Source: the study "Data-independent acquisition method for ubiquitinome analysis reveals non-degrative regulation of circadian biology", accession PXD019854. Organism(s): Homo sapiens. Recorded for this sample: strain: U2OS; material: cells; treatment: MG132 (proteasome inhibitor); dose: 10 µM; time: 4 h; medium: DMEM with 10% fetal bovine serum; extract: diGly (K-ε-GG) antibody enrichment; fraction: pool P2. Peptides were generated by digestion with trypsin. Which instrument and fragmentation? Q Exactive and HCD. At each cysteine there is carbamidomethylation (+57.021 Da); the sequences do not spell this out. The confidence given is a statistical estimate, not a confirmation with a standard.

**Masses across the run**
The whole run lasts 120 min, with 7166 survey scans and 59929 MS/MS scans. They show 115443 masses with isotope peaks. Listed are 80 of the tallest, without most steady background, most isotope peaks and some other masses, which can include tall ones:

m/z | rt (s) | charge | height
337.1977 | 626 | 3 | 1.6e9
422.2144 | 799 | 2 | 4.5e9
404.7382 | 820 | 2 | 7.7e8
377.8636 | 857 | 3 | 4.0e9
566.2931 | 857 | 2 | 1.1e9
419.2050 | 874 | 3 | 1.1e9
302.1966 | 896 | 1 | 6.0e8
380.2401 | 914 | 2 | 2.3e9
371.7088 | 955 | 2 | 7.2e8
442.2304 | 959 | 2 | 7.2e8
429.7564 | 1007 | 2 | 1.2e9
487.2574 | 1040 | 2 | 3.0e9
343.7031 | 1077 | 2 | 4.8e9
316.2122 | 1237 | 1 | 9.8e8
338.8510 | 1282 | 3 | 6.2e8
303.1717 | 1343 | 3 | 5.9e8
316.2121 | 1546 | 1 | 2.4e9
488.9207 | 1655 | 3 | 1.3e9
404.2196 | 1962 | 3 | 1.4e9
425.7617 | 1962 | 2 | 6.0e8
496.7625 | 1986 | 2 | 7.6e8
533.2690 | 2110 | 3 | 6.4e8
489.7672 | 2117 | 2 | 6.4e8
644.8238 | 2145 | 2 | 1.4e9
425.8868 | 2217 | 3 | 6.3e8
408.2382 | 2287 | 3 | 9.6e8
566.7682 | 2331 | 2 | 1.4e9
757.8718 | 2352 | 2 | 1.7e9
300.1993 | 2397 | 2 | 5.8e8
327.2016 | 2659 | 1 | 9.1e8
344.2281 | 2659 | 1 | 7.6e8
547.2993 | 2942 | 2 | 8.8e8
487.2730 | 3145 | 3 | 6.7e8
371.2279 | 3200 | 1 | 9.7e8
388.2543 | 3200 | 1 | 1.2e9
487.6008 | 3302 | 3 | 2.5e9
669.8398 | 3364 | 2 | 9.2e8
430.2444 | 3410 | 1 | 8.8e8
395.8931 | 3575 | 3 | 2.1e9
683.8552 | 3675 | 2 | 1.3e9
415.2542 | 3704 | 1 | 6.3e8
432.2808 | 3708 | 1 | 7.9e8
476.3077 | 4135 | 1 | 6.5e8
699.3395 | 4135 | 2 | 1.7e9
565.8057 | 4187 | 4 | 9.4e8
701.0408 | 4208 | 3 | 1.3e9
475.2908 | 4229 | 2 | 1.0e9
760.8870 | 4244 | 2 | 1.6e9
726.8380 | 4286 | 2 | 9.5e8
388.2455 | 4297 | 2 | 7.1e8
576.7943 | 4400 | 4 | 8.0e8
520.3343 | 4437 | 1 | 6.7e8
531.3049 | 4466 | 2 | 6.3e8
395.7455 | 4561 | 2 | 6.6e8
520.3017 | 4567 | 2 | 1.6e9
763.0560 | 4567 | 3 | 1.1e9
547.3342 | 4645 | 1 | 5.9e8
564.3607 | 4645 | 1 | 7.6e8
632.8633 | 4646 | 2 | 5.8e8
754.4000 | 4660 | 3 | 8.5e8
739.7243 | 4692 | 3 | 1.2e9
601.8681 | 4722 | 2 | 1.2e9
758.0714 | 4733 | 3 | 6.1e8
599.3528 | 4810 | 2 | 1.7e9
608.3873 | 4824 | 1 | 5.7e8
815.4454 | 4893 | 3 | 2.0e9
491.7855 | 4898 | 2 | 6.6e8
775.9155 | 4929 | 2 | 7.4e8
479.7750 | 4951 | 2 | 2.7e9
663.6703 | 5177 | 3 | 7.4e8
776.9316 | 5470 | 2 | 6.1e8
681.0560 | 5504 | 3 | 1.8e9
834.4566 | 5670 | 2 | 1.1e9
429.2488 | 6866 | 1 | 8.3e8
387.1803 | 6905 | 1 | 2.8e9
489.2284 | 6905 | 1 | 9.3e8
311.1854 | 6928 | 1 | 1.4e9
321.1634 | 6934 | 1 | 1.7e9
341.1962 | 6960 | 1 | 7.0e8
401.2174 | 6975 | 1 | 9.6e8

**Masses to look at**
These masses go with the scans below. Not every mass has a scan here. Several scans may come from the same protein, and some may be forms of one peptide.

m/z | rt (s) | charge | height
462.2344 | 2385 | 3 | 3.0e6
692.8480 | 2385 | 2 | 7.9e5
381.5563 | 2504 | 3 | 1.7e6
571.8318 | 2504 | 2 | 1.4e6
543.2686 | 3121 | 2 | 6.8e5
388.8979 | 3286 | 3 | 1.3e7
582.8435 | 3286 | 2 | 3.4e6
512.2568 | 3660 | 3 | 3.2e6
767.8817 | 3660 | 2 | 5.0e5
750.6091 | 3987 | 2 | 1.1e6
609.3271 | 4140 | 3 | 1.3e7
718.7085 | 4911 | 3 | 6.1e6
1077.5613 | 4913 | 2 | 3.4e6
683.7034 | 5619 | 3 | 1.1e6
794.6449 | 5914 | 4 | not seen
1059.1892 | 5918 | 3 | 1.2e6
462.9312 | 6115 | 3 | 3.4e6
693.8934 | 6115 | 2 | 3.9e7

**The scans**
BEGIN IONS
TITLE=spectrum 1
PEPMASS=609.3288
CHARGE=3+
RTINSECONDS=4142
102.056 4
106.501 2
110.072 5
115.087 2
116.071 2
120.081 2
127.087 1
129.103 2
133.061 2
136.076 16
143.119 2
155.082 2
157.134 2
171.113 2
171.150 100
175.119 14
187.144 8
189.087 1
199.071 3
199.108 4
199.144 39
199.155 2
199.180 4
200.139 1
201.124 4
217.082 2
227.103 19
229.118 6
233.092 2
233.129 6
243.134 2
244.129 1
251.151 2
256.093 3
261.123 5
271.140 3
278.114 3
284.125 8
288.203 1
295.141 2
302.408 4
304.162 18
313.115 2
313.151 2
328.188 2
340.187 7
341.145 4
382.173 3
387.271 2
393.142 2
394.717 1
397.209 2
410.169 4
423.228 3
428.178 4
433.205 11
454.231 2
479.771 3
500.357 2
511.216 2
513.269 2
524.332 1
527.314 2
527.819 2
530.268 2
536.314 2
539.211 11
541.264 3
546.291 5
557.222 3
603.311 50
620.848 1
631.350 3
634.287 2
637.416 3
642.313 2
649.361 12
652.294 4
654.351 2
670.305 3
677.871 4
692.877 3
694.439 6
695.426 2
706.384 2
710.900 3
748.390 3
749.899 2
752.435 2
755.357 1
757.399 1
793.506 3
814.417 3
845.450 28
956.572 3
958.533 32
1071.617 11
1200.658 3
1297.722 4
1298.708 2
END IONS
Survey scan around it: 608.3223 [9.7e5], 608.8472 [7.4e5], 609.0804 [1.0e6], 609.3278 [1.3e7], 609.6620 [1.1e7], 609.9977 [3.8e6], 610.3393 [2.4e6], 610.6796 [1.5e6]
Matches:
1. VVESGGPEILK(gg)GLEER 0.99
Peak labels: immonium E = 102.056 | internal GP-CO = 127.087 | internal GL-CO = 143.119 | internal GP = 155.082 | internal GL = 171.113 | a2 = 171.150 | y1 = 175.119 | internal ES-CO = 189.087 | internal ES-H2O = 199.071 | internal PE-CO = 199.108 | b2 = 199.144 | internal VE-CO = 201.124 | internal ES = 217.082 | internal PE = 227.103 | internal VE = 229.118 | internal EI = 243.134 | internal GPE = 284.125 | y2 = 304.162 | b3 = 328.188 | internal PEI = 340.187 | internal GGPE = 341.145 | b4-H2O = 397.209 | y6^2 = 423.228 | y3 = 433.205 | b5-H2O = 454.231 | y7^2 = 479.771 | y8^2 = 536.314 | y4 = 546.291 | y5 = 603.311 | y10^2 = 649.361 | y11^2 = 677.871 | y12^2 = 706.384 | y13^2 = 749.899 | internal PEILK(gg)G = 752.435 | b8 = 755.357 | y14^2 = 814.417 | y6 = 845.450 | y7 = 958.533 | y8 = 1071.617 | y9 = 1200.658 | y10 = 1297.722
Likely also present: YPYVGILHVR (2+), giving b2 = 261.123 | y4 = 524.332 | y5 = 637.416 | y6 = 694.439 | y7 = 793.506 | y8 = 956.572

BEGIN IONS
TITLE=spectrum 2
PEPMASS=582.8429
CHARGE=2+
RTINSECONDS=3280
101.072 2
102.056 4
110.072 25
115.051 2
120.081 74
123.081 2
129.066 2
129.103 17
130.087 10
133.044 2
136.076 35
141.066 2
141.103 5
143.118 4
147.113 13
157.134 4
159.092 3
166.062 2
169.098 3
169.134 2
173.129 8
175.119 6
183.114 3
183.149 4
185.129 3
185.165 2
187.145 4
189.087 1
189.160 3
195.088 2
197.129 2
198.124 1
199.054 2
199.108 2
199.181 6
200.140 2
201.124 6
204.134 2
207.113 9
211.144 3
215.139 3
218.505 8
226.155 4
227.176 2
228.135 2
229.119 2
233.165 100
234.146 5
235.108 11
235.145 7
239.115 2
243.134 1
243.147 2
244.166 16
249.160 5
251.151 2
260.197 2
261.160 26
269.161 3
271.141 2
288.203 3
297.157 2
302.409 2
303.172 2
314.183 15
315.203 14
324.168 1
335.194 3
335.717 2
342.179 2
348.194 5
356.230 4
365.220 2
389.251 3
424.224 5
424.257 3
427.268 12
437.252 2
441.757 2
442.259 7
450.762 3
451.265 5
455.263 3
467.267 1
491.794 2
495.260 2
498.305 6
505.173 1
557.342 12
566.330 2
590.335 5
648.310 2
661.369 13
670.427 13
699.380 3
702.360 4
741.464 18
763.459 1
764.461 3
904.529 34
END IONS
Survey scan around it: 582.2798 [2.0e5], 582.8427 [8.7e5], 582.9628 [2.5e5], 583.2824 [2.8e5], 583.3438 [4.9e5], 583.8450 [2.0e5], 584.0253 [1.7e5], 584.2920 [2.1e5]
Matches:
1. FIYALK(gg)APK 0.99
Peak labels: immonium F = 120.081 | y1-H2O = 129.103 | y1-NH3 = 130.087 | immonium Y = 136.076 | internal AP-CO = 141.103 | y1 = 147.113 | internal AL-CO = 157.134 | internal AP = 169.098 | internal AL = 185.129 | internal YA-CO = 207.113 | y2-H2O = 226.155 | a2 = 233.165 | internal YA = 235.108 | b2-H2O = 243.147 | y2 = 244.166 | b2 = 261.160 | internal K(gg)A = 314.183 | y3 = 315.203 | y5^2 = 335.717 | internal IYA = 348.194 | internal LK(gg) = 356.230 | b3 = 424.224 | internal ALK(gg) = 427.268 | a4 = 467.267 | b4 = 495.260 | internal ALK(gg)A = 498.305 | y4 = 557.342 | b5-H2O = 590.335 | y5 = 670.427 | y6 = 741.464 | y7 = 904.529

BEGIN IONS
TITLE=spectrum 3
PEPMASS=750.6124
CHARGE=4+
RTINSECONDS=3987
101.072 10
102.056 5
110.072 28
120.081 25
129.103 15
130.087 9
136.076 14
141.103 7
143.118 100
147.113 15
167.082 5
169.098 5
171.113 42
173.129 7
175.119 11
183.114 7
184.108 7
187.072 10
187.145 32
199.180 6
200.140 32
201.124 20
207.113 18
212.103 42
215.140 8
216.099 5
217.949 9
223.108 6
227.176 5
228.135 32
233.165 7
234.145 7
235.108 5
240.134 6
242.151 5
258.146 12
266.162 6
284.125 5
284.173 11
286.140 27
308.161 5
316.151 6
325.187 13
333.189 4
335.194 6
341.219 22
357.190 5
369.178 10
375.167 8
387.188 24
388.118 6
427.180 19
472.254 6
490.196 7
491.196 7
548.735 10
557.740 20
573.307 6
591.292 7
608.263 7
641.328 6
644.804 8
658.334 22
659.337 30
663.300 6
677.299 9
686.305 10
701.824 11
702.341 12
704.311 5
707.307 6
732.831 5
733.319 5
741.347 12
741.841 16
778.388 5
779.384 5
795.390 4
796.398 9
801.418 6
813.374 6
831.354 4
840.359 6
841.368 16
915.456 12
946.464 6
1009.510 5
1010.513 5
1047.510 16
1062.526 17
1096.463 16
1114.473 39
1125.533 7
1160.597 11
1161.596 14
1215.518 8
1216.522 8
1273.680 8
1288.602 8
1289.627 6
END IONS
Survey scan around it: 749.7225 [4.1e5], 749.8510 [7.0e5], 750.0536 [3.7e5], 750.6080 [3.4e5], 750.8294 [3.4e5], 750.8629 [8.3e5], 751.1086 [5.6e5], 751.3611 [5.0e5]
Matches:
1. AVSFNK(gg)SESQEEM(ox)LQVFNVETHTSK 0.90
Peak labels: immonium Q = 101.072 | immonium E = 102.056 | immonium H = 110.072 | immonium F = 120.081 | y1-H2O = 129.103 | y1-NH3 = 130.087 | a2 = 143.118 | y1 = 147.113 | b2 = 171.113 | y2 = 234.145 | b3-H2O = 240.134 | b3 = 258.146 | y3 = 335.194 | y4 = 472.254 | y5 = 573.307 | internal SFNK(gg) = 591.292 | y6 = 702.341 | y7 = 801.418 | y8 = 915.456 | y9 = 1062.526 | y10 = 1161.596
Likely also present: NILLTNEQLESAR (2+), giving y1 = 175.119 | b2 = 228.135 | y3 = 333.189 | b3 = 341.219 | y8 = 946.464 | y9 = 1047.510 | y10 = 1160.597 | y11 = 1273.680

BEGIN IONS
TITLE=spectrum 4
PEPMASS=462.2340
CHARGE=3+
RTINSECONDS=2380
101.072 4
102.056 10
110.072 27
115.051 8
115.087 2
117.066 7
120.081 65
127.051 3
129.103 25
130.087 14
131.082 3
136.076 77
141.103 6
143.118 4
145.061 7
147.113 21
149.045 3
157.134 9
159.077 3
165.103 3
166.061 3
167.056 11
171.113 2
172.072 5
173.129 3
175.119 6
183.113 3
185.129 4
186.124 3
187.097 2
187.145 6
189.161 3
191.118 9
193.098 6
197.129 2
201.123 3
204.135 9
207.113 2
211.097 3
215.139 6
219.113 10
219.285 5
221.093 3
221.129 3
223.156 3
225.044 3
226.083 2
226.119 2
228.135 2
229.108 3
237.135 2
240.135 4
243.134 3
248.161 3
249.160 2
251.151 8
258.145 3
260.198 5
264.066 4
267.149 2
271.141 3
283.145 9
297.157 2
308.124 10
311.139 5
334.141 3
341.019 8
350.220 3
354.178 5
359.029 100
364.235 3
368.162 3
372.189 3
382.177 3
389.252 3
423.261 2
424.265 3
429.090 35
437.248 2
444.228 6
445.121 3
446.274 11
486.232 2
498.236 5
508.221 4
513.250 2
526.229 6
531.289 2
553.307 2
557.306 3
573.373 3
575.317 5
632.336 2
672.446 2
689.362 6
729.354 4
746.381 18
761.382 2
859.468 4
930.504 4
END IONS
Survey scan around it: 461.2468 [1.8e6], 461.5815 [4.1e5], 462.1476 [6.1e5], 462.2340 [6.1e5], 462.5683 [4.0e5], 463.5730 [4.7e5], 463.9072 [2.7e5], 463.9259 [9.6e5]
Matches:
1. SGYFALGNEK(gg)GK 0.99
Peak labels: immonium E = 102.056 | a2 = 117.066 | immonium F = 120.081 | b2-H2O = 127.051 | y1-H2O = 129.103 | y1-NH3 = 130.087 | immonium Y = 136.076 | b2 = 145.061 | y1 = 147.113 | y2-H2O = 186.124 | y2 = 204.135 | b3 = 308.124 | internal GYF = 368.162 | internal YFA = 382.177 | y3 = 446.274 | internal NEK(gg) = 486.232 | a5 = 498.236 | b5-H2O = 508.221 | b5 = 526.229 | y4-H2O = 557.306 | y4 = 575.317 | y5 = 689.362 | y6-NH3 = 729.354 | y6 = 746.381 | y7 = 859.468 | y8 = 930.504

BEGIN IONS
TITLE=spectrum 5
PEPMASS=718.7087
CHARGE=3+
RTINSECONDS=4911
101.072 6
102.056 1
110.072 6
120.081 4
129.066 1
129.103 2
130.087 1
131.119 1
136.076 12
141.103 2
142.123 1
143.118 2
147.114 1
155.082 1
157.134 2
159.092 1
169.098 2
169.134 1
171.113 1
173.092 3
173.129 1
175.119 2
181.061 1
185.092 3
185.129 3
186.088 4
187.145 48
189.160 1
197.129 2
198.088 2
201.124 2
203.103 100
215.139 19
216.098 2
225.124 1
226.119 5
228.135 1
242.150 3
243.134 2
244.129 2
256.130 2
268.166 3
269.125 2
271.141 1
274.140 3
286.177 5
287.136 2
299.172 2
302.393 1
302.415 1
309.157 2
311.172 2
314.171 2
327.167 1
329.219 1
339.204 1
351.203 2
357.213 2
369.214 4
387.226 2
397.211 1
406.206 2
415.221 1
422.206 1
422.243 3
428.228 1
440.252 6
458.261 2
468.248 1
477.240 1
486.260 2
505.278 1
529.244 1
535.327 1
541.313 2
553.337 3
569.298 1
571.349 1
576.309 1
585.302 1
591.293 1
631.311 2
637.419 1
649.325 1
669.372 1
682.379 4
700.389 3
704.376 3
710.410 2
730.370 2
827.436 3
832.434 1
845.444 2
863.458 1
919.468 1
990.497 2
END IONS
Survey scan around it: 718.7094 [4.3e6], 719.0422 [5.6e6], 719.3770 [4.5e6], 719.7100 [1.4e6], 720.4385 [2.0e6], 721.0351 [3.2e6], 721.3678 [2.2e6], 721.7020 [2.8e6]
Matches:
1. TIATALEYVYK(gg)GQLQSAPS 0.99
Peak labels: immonium Q = 101.072 | immonium E = 102.056 | immonium Y = 136.076 | internal AP-CO = 141.103 | internal AT-H2O = 155.082 | internal IA-CO = 157.134 | internal AP = 169.098 | internal AT = 173.092 | y2-H2O = 185.092 | internal IA = 185.129 | internal GQ = 186.088 | a2 = 187.145 | b2-H2O = 197.129 | internal QS-H2O = 198.088 | y2 = 203.103 | b2 = 215.139 | internal QS = 216.098 | internal LE-H2O = 225.124 | internal ATA-H2O = 226.119 | internal QL = 242.150 | internal LE = 243.134 | internal ATA = 244.129 | y3-H2O = 256.130 | b3-H2O = 268.166 | internal QSA-H2O = 269.125 | y3 = 274.140 | b3 = 286.177 | internal QSA = 287.136 | internal GQL = 299.172 | internal ALE = 314.171 | internal IATA = 357.213 | b4-H2O = 369.214 | b4 = 387.226 | internal TALE = 415.221 | internal K(gg)GQ = 428.228 | b5-H2O = 440.252 | b5 = 458.261 | internal VYK(gg) = 505.278 | internal K(gg)GQL = 541.313 | b6-H2O = 553.337 | b6 = 571.349 | internal YK(gg)GQ = 591.293 | b7-H2O = 682.379 | b7 = 700.389 | y7 = 730.370 | b8-H2O = 845.444 | b8 = 863.458

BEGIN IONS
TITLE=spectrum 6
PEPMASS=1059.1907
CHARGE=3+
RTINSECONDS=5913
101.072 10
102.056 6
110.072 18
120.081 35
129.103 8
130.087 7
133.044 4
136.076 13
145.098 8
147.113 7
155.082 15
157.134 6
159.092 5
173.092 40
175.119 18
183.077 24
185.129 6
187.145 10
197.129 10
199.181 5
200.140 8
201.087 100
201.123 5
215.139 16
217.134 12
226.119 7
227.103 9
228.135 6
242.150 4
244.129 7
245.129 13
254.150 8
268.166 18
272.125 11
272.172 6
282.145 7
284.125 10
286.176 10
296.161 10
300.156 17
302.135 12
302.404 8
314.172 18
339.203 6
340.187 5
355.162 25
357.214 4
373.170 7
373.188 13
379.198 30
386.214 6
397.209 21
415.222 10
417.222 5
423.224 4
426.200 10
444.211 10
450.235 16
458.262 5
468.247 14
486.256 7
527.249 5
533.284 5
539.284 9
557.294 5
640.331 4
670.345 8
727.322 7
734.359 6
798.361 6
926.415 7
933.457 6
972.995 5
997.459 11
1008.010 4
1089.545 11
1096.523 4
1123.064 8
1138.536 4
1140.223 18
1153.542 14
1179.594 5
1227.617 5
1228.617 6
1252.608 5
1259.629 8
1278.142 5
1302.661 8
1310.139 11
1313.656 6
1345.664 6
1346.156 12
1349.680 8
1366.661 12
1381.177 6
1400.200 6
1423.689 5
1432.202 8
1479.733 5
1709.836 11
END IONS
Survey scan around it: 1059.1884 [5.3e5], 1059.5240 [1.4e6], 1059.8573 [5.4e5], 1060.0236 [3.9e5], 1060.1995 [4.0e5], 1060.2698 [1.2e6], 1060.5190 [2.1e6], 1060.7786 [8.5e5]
Matches:
1. EAITAATCLTEALVDHLNVGVAQAYM(ox)NQR 0.99
Peak labels: immonium Q = 101.072 | a1 = 102.056 | immonium H = 110.072 | immonium C(cam) = 133.044 | immonium Y = 136.076 | internal AI-CO = 157.134 | a2 = 173.092 | y1 = 175.119 | b2-H2O = 183.077 | internal AI = 185.129 | internal IT-CO = 187.145 | internal IT-H2O = 197.129 | internal LN-CO = 200.140 | b2 = 201.087 | internal IT = 215.139 | internal TAA-H2O = 226.119 | internal LN = 228.135 | internal TAA = 244.129 | internal TEA-H2O = 284.125 | a3 = 286.176 | b3-H2O = 296.161 | internal TEA = 302.135 | b3 = 314.172 | internal AITA = 357.214 | b4-H2O = 397.209 | b4 = 415.222 | y3 = 417.222 | a5 = 458.262 | b5-H2O = 468.247 | b5 = 486.256 | b6-H2O = 539.284 | b6 = 557.294 | b7-H2O = 640.331 | y5 = 727.322 | y6-CH4SO = 734.359 | y6 = 798.361 | y7 = 926.415 | y8-CH4SO = 933.457 | y8 = 997.459 | y18^2 = 1008.010 | y10-CH4SO = 1089.545 | y9 = 1096.523 | y20^2 = 1123.064 | y10 = 1153.542 | y21^2 = 1179.594 | y22-CH4SO^2 = 1227.617 | y11 = 1252.608 | y22^2 = 1259.629 | y23-CH4SO^2 = 1278.142 | y12-CH4SO = 1302.661 | y23^2 = 1310.139 | b13 = 1345.664 | y12 = 1366.661 | y25^2 = 1381.177 | y13 = 1479.733

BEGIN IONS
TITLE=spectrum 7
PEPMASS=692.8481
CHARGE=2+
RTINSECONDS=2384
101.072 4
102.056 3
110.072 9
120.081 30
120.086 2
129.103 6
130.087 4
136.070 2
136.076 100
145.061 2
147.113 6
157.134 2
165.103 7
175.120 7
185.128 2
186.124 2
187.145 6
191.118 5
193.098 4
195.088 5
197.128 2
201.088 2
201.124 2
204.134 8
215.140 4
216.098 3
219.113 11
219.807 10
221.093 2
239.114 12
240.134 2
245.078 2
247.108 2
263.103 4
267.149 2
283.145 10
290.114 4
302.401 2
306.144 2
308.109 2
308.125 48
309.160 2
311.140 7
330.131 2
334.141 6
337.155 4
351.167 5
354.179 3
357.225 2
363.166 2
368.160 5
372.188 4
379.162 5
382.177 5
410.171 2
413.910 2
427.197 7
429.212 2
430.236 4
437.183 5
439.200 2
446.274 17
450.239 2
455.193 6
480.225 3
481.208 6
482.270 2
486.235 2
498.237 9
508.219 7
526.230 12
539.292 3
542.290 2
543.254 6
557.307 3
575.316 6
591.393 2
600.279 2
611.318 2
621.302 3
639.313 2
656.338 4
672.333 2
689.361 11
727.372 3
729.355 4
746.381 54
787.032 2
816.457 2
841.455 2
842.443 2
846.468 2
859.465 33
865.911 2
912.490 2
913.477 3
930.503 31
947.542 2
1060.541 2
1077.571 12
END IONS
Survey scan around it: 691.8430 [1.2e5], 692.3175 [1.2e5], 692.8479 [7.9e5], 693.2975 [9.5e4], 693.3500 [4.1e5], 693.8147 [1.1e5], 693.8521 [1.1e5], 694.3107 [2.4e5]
The same neutral mass as scan 4, in a different charge state and at about the same time. Recurring here: that scan's y1, y2, y3, y4, y5, y6, y7 and y8.
Matches:
1. SGYFALGNEK(gg)GK 0.99
Peak labels: immonium E = 102.056 | immonium F = 120.081 | y1-H2O = 129.103 | y1-NH3 = 130.087 | immonium Y = 136.076 | b2 = 145.061 | y1 = 147.113 | internal AL-CO = 157.134 | internal AL = 185.128 | y2-H2O = 186.124 | internal FA-CO = 191.118 | internal GY-CO = 193.098 | y2 = 204.134 | internal FA = 219.113 | internal GY = 221.093 | internal YF-CO = 283.145 | b3-H2O = 290.114 | b3 = 308.125 | internal YF = 311.140 | internal EK(gg)-H2O = 354.179 | internal GYF = 368.160 | internal EK(gg) = 372.188 | internal YFA = 382.177 | a4 = 427.197 | internal EK(gg)G = 429.212 | y7^2 = 430.236 | b4-H2O = 437.183 | internal GYFA = 439.200 | y3 = 446.274 | b4 = 455.193 | internal NEK(gg) = 486.235 | a5 = 498.237 | b5-H2O = 508.219 | b5 = 526.230 | y9^2 = 539.292 | internal GNEK(gg) = 543.254 | y4-H2O = 557.307 | y4 = 575.316 | a6 = 611.318 | b6-H2O = 621.302 | b6 = 639.313 | y5-NH3 = 672.333 | y5 = 689.361 | y6-NH3 = 729.355 | y6 = 746.381 | y7-H2O = 841.455 | y7-NH3 = 842.443 | y7 = 859.465 | y8-H2O = 912.490 | y8-NH3 = 913.477 | y8 = 930.503 | y9-NH3 = 1060.541 | y9 = 1077.571

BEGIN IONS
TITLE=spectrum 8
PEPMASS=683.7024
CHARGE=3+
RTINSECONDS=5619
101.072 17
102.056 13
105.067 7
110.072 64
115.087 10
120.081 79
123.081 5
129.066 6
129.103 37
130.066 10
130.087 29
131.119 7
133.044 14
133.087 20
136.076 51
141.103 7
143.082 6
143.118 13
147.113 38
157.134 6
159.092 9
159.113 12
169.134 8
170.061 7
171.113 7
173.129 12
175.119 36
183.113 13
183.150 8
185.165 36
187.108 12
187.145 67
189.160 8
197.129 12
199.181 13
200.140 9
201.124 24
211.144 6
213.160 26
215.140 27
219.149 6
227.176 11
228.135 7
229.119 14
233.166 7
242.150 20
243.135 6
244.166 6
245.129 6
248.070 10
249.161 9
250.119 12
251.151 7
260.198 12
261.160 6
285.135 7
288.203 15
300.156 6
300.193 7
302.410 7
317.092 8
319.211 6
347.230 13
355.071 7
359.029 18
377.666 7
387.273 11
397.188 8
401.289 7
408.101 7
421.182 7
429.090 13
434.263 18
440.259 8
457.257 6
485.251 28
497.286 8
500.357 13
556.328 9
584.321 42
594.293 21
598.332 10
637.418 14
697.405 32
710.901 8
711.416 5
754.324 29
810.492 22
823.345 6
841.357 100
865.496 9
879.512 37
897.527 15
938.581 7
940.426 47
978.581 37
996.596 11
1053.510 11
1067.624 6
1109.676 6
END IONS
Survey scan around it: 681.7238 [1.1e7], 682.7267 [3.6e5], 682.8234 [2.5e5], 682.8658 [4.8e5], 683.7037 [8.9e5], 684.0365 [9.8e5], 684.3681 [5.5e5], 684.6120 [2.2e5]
Matches:
1. VTFHVILSVLVSCCSSLK 0.99
Peak labels: immonium H = 110.072 | immonium F = 120.081 | y1-H2O = 129.103 | y1-NH3 = 130.087 | immonium C(cam) = 133.044 | y1 = 147.113 | internal SV-CO = 159.113 | a2 = 173.129 | b2-H2O = 183.113 | internal VI-CO = 185.165 | internal SV = 187.108 | internal IL-CO = 199.181 | b2 = 201.124 | internal VI = 213.160 | internal IL = 227.176 | internal SC = 248.070 | y2 = 260.198 | internal FH = 285.135 | internal LSV = 300.193 | y3 = 347.230 | y6^2 = 377.666 | internal SCC = 408.101 | y7^2 = 421.182 | y4 = 434.263 | b8-H2O^2 = 440.259 | a4 = 457.257 | b4 = 485.251 | internal FHVI = 497.286 | a5 = 556.328 | b5 = 584.321 | y5 = 594.293 | b6 = 697.405 | y6 = 754.324 | b7 = 810.492 | y7-H2O = 823.345 | y7 = 841.357 | b8-H2O = 879.512 | b8 = 897.527 | y8 = 940.426 | b9-H2O = 978.581 | b9 = 996.596 | y9 = 1053.510 | b10 = 1109.676

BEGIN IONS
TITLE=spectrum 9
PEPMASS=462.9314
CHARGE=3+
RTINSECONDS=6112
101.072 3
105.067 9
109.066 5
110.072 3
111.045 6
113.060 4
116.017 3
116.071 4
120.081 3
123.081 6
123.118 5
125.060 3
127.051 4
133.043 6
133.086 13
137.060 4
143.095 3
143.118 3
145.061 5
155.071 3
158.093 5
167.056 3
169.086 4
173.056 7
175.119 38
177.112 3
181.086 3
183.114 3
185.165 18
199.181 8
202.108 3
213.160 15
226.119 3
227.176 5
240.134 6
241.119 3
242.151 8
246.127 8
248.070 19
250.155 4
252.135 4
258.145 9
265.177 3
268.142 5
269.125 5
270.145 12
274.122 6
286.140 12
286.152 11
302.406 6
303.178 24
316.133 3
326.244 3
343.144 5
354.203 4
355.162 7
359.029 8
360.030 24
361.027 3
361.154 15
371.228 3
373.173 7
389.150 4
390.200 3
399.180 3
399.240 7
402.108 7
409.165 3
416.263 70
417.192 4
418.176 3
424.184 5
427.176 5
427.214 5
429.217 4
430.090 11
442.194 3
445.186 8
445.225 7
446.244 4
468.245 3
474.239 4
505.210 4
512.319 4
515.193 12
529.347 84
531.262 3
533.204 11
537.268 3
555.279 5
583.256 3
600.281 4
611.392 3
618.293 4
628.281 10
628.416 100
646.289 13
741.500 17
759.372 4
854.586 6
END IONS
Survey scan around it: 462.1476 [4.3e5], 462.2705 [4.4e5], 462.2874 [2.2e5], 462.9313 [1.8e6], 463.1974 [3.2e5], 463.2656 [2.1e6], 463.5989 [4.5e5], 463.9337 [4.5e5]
Matches:
1. DGLSCLIVLLQR 0.99
Peak labels: immonium Q = 101.072 | immonium C(cam) = 133.043 | a2 = 145.061 | y1-NH3 = 158.093 | b2 = 173.056 | y1 = 175.119 | internal IV-CO = 185.165 | internal LI-CO = 199.181 | internal IV = 213.160 | internal LI = 227.176 | internal LQ = 242.151 | internal CL-CO = 246.127 | internal SC = 248.070 | a3 = 258.145 | y4^2 = 265.177 | internal CL = 274.122 | b3 = 286.140 | y2-NH3 = 286.152 | y2 = 303.178 | internal LIV = 326.244 | internal LSC-H2O = 343.144 | b4-H2O = 355.162 | internal LSC = 361.154 | b4 = 373.173 | y3-NH3 = 399.240 | y3 = 416.263 | internal GLSC = 418.176 | internal LSCL = 474.239 | a5 = 505.210 | y4-NH3 = 512.319 | b5-H2O = 515.193 | y4 = 529.347 | b5 = 533.204 | y5-NH3 = 611.392 | a6 = 618.293 | b6-H2O = 628.281 | y5 = 628.416 | b6 = 646.289 | y6 = 741.500 | b7 = 759.372 | y7 = 854.586

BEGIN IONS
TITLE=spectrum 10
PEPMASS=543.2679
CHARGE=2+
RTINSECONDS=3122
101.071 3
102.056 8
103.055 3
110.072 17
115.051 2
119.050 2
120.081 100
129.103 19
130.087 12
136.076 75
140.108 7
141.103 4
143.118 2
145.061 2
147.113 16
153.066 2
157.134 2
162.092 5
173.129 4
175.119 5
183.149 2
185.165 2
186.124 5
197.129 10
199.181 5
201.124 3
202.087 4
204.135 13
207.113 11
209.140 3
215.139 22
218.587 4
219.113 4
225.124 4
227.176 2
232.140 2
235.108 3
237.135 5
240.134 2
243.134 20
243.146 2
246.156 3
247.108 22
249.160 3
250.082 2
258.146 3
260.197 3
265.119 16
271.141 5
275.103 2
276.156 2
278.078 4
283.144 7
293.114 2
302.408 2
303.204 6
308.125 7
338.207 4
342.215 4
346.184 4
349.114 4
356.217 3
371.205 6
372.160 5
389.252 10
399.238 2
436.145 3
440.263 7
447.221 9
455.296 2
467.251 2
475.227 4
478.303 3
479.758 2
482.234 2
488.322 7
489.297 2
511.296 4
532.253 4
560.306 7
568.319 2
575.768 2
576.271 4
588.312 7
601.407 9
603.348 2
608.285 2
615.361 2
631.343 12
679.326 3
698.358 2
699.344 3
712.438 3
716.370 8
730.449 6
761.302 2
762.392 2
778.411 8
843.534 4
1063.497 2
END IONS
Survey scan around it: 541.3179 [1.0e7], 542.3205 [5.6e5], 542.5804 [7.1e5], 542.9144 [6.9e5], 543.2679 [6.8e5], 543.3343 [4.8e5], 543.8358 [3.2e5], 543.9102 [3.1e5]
Against scan 4, this peptide measures about 299.16 Da lighter. The peaks in common include that scan's b2, b3 and y1. Shifted by that mass: scan 4's y4 to 276.156 (y2 here), y6 to 447.221 (y4 here), y7 to 560.306 (y5 here), y8 to 631.343 (y6 here).
Matches:
1. SGYFALGNEK 0.99
Peak labels: immonium E = 102.056 | immonium F = 120.081 | y1-H2O = 129.103 | y1-NH3 = 130.087 | immonium Y = 136.076 | b2 = 145.061 | y1 = 147.113 | y2-H2O = 258.146 | y2 = 276.156 | b3 = 308.125 | y4 = 447.221 | y5 = 560.306 | y6 = 631.343 | y7 = 778.411

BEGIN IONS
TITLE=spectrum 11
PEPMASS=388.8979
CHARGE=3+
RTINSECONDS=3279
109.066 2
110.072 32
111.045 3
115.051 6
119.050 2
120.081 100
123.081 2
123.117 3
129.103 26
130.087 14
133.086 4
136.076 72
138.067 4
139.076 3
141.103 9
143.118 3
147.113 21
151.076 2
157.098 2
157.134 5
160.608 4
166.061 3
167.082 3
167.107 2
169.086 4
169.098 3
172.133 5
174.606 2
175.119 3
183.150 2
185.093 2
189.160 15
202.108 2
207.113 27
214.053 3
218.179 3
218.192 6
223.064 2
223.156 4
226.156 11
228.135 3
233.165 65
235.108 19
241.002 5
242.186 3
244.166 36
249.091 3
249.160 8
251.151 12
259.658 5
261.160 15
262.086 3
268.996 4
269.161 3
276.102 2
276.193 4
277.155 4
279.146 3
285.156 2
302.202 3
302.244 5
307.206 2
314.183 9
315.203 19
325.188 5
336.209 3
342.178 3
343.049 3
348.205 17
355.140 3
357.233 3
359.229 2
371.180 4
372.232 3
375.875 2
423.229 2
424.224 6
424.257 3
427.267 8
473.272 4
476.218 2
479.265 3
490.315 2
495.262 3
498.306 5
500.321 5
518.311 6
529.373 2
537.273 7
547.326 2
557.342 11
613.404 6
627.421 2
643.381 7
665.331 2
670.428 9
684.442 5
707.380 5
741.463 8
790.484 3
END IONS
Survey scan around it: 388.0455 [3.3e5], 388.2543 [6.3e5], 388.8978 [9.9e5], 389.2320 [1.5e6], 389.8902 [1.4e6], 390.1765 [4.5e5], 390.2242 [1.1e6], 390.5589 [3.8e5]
Same neutral mass as scan 2, at another charge and at about the same time. The peaks in common include that scan's b3, b4, y1, y2, y3, y4, y5 and y6.
Matches:
1. FIYALK(gg)APK 0.99
Peak labels: immonium F = 120.081 | y1-H2O = 129.103 | y1-NH3 = 130.087 | immonium Y = 136.076 | internal AP-CO = 141.103 | y1 = 147.113 | internal AP = 169.098 | internal YA-CO = 207.113 | y2-H2O = 226.156 | a2 = 233.165 | internal YA = 235.108 | y2 = 244.166 | internal IY-CO = 249.160 | b2 = 261.160 | internal IY = 277.155 | internal K(gg)A = 314.183 | y3 = 315.203 | b3 = 424.224 | internal ALK(gg) = 427.267 | b4 = 495.262 | internal ALK(gg)A = 498.306 | y4 = 557.342 | y5 = 670.428 | y6 = 741.463

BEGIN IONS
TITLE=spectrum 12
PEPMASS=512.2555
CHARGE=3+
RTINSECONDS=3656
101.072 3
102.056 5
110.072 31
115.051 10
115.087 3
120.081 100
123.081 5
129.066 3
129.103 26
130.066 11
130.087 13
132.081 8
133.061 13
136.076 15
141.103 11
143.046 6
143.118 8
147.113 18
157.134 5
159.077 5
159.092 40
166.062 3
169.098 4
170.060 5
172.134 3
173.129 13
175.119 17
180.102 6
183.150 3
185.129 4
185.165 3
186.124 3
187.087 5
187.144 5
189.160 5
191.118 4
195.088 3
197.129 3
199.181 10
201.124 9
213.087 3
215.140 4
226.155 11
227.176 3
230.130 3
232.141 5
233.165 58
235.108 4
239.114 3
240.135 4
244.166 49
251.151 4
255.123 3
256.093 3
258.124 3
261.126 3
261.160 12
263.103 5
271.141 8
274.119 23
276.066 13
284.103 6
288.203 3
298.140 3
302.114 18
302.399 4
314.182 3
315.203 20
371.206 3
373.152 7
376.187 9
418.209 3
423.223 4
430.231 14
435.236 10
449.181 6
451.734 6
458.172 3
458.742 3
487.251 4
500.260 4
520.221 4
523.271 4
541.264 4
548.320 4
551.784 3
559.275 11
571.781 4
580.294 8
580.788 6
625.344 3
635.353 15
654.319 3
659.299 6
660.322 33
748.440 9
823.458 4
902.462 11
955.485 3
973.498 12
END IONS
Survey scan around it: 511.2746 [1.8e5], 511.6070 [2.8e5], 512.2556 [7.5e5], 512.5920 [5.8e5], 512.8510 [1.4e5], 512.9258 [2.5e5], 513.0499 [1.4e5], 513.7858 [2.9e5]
Matches:
1. LFDWAK(gg)TEDAPK 0.99
Peak labels: immonium E = 102.056 | immonium F = 120.081 | y1-H2O = 129.103 | y1-NH3 = 130.087 | internal AP-CO = 141.103 | y1 = 147.113 | immonium W = 159.092 | internal AP = 169.098 | y2-H2O = 226.155 | internal WA-CO = 230.130 | a2 = 233.165 | internal FD-CO = 235.108 | y2 = 244.166 | internal WA = 258.124 | b2 = 261.160 | internal FD = 263.103 | internal DW-CO = 274.119 | internal DW = 302.114 | internal AK(gg) = 314.182 | y3 = 315.203 | internal DWA = 373.152 | b3 = 376.187 | y4 = 430.231 | internal FDW = 449.181 | y7^2 = 451.734 | y8^2 = 487.251 | internal WAK(gg) = 500.260 | internal FDWA = 520.221 | y5-H2O = 541.264 | y5 = 559.275 | y9-NH3^2 = 571.781 | y9^2 = 580.294 | y6 = 660.322 | y7 = 902.462 | y8-H2O = 955.485 | y8 = 973.498

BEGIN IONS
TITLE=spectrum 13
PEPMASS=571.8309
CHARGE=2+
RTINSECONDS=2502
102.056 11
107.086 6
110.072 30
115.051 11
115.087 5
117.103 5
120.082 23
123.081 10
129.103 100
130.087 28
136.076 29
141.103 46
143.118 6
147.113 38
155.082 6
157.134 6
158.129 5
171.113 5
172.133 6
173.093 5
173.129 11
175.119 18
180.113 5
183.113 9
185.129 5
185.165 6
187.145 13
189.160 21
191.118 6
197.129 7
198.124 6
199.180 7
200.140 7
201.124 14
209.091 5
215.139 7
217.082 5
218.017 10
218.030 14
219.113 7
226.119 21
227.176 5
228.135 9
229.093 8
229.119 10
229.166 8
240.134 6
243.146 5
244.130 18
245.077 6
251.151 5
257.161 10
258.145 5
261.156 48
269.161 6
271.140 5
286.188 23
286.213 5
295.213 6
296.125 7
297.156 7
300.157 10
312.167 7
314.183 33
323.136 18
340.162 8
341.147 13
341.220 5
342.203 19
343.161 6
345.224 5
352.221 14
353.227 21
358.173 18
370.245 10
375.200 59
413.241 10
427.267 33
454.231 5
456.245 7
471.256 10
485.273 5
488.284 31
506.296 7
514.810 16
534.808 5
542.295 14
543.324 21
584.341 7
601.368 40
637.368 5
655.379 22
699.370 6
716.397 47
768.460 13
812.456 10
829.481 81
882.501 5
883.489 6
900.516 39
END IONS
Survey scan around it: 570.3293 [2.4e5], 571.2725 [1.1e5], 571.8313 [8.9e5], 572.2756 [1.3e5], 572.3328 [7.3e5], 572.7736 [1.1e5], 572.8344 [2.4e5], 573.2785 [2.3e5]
Matches:
1. K(gg)ALDLLNNK 0.99
Peak labels: y1-H2O = 129.103 | y1-NH3 = 130.087 | y1 = 147.113 | internal AL-CO = 157.134 | internal AL = 185.129 | internal LL-CO = 199.180 | internal LN-CO = 200.140 | internal LD-CO = 201.124 | internal LL = 227.176 | internal LN = 228.135 | internal NN = 229.093 | internal LD = 229.119 | y2-H2O = 243.146 | y2-NH3 = 244.130 | y2 = 261.156 | a2 = 286.188 | b2-NH3 = 297.156 | internal ALD = 300.157 | b2 = 314.183 | internal LLN = 341.220 | internal LDL = 342.203 | y3-NH3 = 358.173 | y3 = 375.200 | internal ALDL = 413.241 | b3 = 427.267 | internal DLLN = 456.245 | y4-NH3 = 471.256 | y4 = 488.284 | b4 = 542.295 | y5-NH3 = 584.341 | y5 = 601.368 | b5-H2O = 637.368 | b5 = 655.379 | y6-NH3 = 699.370 | y6 = 716.397 | b6 = 768.460 | y7-NH3 = 812.456 | y7 = 829.481 | b7 = 882.501 | y8-NH3 = 883.489 | y8 = 900.516

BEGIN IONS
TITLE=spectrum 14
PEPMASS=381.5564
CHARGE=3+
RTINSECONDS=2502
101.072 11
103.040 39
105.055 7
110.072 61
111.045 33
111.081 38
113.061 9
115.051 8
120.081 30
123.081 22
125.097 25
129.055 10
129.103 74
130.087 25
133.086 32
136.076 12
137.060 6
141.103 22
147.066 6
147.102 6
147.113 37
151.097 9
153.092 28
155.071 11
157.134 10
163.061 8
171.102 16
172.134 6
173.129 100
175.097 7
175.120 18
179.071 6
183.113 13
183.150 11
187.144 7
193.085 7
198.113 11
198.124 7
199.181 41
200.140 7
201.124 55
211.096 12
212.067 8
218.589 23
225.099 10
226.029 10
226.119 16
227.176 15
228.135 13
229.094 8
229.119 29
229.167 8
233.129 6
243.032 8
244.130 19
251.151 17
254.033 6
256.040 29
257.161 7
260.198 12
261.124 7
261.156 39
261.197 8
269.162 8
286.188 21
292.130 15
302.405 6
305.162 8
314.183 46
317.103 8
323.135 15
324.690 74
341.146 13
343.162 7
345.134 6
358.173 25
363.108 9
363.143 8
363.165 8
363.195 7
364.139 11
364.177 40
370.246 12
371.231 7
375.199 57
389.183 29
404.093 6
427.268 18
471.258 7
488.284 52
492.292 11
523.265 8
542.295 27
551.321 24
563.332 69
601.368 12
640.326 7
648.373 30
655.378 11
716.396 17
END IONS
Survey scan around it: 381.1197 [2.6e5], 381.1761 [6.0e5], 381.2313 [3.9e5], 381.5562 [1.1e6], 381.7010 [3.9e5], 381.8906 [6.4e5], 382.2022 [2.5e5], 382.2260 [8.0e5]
Same neutral mass as scan 13, in a different charge state and at about the same time. Recurring here: scan 13's b4, b5, y1, y2, y3, y4, y5 and y6.
Matches:
1. K(gg)ALDLLNNK 0.99
Peak labels: y1-H2O = 129.103 | y1-NH3 = 130.087 | y1 = 147.113 | y2-NH3 = 244.130 | y2 = 261.156 | a2 = 286.188 | b2 = 314.183 | y3-NH3 = 358.173 | y3 = 375.199 | b3 = 427.268 | y4-NH3 = 471.258 | y4 = 488.284 | b4 = 542.295 | y5 = 601.368 | b5 = 655.378 | y6 = 716.396

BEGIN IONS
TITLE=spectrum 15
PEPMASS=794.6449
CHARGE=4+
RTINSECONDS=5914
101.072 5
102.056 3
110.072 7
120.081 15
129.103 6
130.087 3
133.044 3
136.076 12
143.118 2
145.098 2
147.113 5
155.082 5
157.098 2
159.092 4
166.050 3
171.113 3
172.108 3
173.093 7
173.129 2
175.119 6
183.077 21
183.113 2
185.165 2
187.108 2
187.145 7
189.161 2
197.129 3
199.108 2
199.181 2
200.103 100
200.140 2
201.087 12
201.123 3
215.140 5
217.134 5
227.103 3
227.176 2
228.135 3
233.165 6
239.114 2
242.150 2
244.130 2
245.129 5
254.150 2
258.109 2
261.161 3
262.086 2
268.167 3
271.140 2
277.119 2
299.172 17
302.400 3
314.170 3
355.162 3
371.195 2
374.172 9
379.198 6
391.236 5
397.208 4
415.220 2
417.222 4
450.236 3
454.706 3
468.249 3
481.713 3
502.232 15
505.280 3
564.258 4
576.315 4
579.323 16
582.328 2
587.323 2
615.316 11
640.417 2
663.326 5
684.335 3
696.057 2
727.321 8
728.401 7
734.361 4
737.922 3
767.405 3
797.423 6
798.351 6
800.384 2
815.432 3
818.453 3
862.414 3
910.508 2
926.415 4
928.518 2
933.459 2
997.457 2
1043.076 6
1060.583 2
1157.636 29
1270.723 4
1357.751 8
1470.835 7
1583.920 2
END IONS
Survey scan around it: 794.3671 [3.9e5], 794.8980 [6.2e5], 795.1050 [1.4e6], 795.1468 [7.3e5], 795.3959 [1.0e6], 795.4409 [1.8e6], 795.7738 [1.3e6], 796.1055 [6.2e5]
Same neutral mass as scan 6, in a different charge state and at about the same time. Shared peaks include that scan's b3, b4, y1, y3, y5, y6, y7 and y8.
Matches:
1. EAITAATCLTEALVDHLNVGVAQAYM(ox)NQR 0.90
Peak labels: immonium Q = 101.072 | a1 = 102.056 | immonium H = 110.072 | immonium C(cam) = 133.044 | immonium Y = 136.076 | a2 = 173.093 | y1 = 175.119 | b2-H2O = 183.077 | b2 = 201.087 | b3 = 314.170 | b4-H2O = 397.208 | b4 = 415.220 | y3 = 417.222 | b5-H2O = 468.249 | y4 = 564.258 | y5-CH4SO = 663.326 | y5 = 727.321 | y6-CH4SO = 734.361 | y6 = 798.351 | y14-NH3^2 = 800.384 | y7-CH4SO = 862.414 | y7 = 926.415 | y8-CH4SO = 933.459 | y8 = 997.457

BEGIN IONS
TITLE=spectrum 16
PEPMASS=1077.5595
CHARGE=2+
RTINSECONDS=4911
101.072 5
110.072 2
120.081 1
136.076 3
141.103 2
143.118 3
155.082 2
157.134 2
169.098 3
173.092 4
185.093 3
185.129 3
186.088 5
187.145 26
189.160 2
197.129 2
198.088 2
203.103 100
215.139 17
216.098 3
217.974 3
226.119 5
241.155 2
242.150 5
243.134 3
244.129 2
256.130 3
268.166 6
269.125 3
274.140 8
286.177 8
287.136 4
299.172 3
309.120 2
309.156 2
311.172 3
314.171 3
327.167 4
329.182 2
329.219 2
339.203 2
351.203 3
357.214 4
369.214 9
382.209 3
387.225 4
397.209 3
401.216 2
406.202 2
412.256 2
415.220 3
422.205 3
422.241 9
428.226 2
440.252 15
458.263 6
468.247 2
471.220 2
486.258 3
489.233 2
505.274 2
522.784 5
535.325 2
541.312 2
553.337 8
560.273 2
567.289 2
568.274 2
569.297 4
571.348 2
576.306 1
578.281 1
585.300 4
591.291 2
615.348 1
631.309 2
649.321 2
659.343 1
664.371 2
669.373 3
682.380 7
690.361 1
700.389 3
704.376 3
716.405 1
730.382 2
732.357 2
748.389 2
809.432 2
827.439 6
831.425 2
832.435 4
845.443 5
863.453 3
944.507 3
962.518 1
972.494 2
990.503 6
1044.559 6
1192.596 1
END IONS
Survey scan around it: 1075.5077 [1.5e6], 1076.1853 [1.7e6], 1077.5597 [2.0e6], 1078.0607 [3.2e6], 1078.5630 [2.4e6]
The same neutral mass as scan 5, in a different charge state and at about the same time. Recurring here: scan 5's b4, b5, b6, b7, b8, y2, y3 and y7.
Matches:
1. TIATALEYVYK(gg)GQLQSAPS 0.99
Peak labels: immonium Q = 101.072 | immonium Y = 136.076 | internal AP-CO = 141.103 | internal AT-H2O = 155.082 | internal IA-CO = 157.134 | internal AP = 169.098 | internal AT = 173.092 | y2-H2O = 185.093 | internal IA = 185.129 | internal GQ = 186.088 | a2 = 187.145 | b2-H2O = 197.129 | internal QS-H2O = 198.088 | y2 = 203.103 | b2 = 215.139 | internal QS = 216.098 | internal ATA-H2O = 226.119 | internal QL = 242.150 | internal LE = 243.134 | internal ATA = 244.129 | y3-H2O = 256.130 | b3-H2O = 268.166 | internal QSA-H2O = 269.125 | y3 = 274.140 | b3 = 286.177 | internal QSA = 287.136 | internal GQL = 299.172 | internal LQS-H2O = 311.172 | internal ALE = 314.171 | internal LQS = 329.182 | internal IATA = 357.214 | b4-H2O = 369.214 | b4 = 387.225 | internal TALE = 415.220 | internal K(gg)GQ = 428.226 | b5-H2O = 440.252 | b5 = 458.263 | y5-H2O = 471.220 | y5 = 489.233 | internal VYK(gg) = 505.274 | internal K(gg)GQL = 541.312 | b6-H2O = 553.337 | b6 = 571.348 | internal YK(gg)GQ = 591.291 | b7-H2O = 682.380 | b7 = 700.389 | y7 = 730.382 | b8-H2O = 845.443 | b8 = 863.453 | b9-H2O = 944.507 | b9 = 962.518 | y10 = 1192.596

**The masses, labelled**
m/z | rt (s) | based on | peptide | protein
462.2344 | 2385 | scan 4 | SGYFALGNEK(gg)GK | UTP18
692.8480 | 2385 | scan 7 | SGYFALGNEK(gg)GK | UTP18
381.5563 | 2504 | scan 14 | K(gg)ALDLLNNK | HEATR1
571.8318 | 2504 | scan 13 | K(gg)ALDLLNNK | HEATR1
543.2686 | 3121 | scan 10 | SGYFALGNEK | UTP18
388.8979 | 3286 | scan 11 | FIYALK(gg)APK | HEATR1
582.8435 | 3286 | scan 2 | FIYALK(gg)APK | HEATR1
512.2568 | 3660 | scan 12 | LFDWAK(gg)TEDAPK | HEATR1
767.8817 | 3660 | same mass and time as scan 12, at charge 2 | LFDWAK(gg)TEDAPK | HEATR1
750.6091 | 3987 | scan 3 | AVSFNK(gg)SESQEEM(ox)LQVFNVETHTSK | HEATR1
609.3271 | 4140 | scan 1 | VVESGGPEILK(gg)GLEER | HEATR1
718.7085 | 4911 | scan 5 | TIATALEYVYK(gg)GQLQSAPS | BLOC1S1
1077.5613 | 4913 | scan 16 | TIATALEYVYK(gg)GQLQSAPS | BLOC1S1
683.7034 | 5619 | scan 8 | VTFHVILSVLVSCCSSLK | HEATR1
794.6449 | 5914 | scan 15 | EAITAATCLTEALVDHLNVGVAQAYM(ox)NQR | BLOC1S1
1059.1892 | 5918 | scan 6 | EAITAATCLTEALVDHLNVGVAQAYM(ox)NQR | BLOC1S1
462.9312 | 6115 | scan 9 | DGLSCLIVLLQR | HEATR1
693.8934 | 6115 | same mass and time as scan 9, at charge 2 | DGLSCLIVLLQR | HEATR1

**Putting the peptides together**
- Scans 1, 2, 3, 8, 9, 11, 12, 13 and 14: 7 peptides of HEAT repeat-containing protein 1 (HEATR1, Q9H583). These scans cover residues 299-310, 702-719, 796-804, 1484-1508, 1534-1549, 1618-1626 and 1919-1930 of its 2144 residues.
- Scans 4, 7 and 10: 2 peptides of U3 small nucleolar RNA-associated protein 18 homolog (UTP18, Q9Y5J1). These scans cover residues 533-544 of its 556 residues.
- Scans 5, 6, 15 and 16: 2 peptides of Biogenesis of lysosome-related organelles complex 1 subunit 1 (BLOC1S1, P78537). These scans cover residues 54-82 and 135-153 of its 153 residues.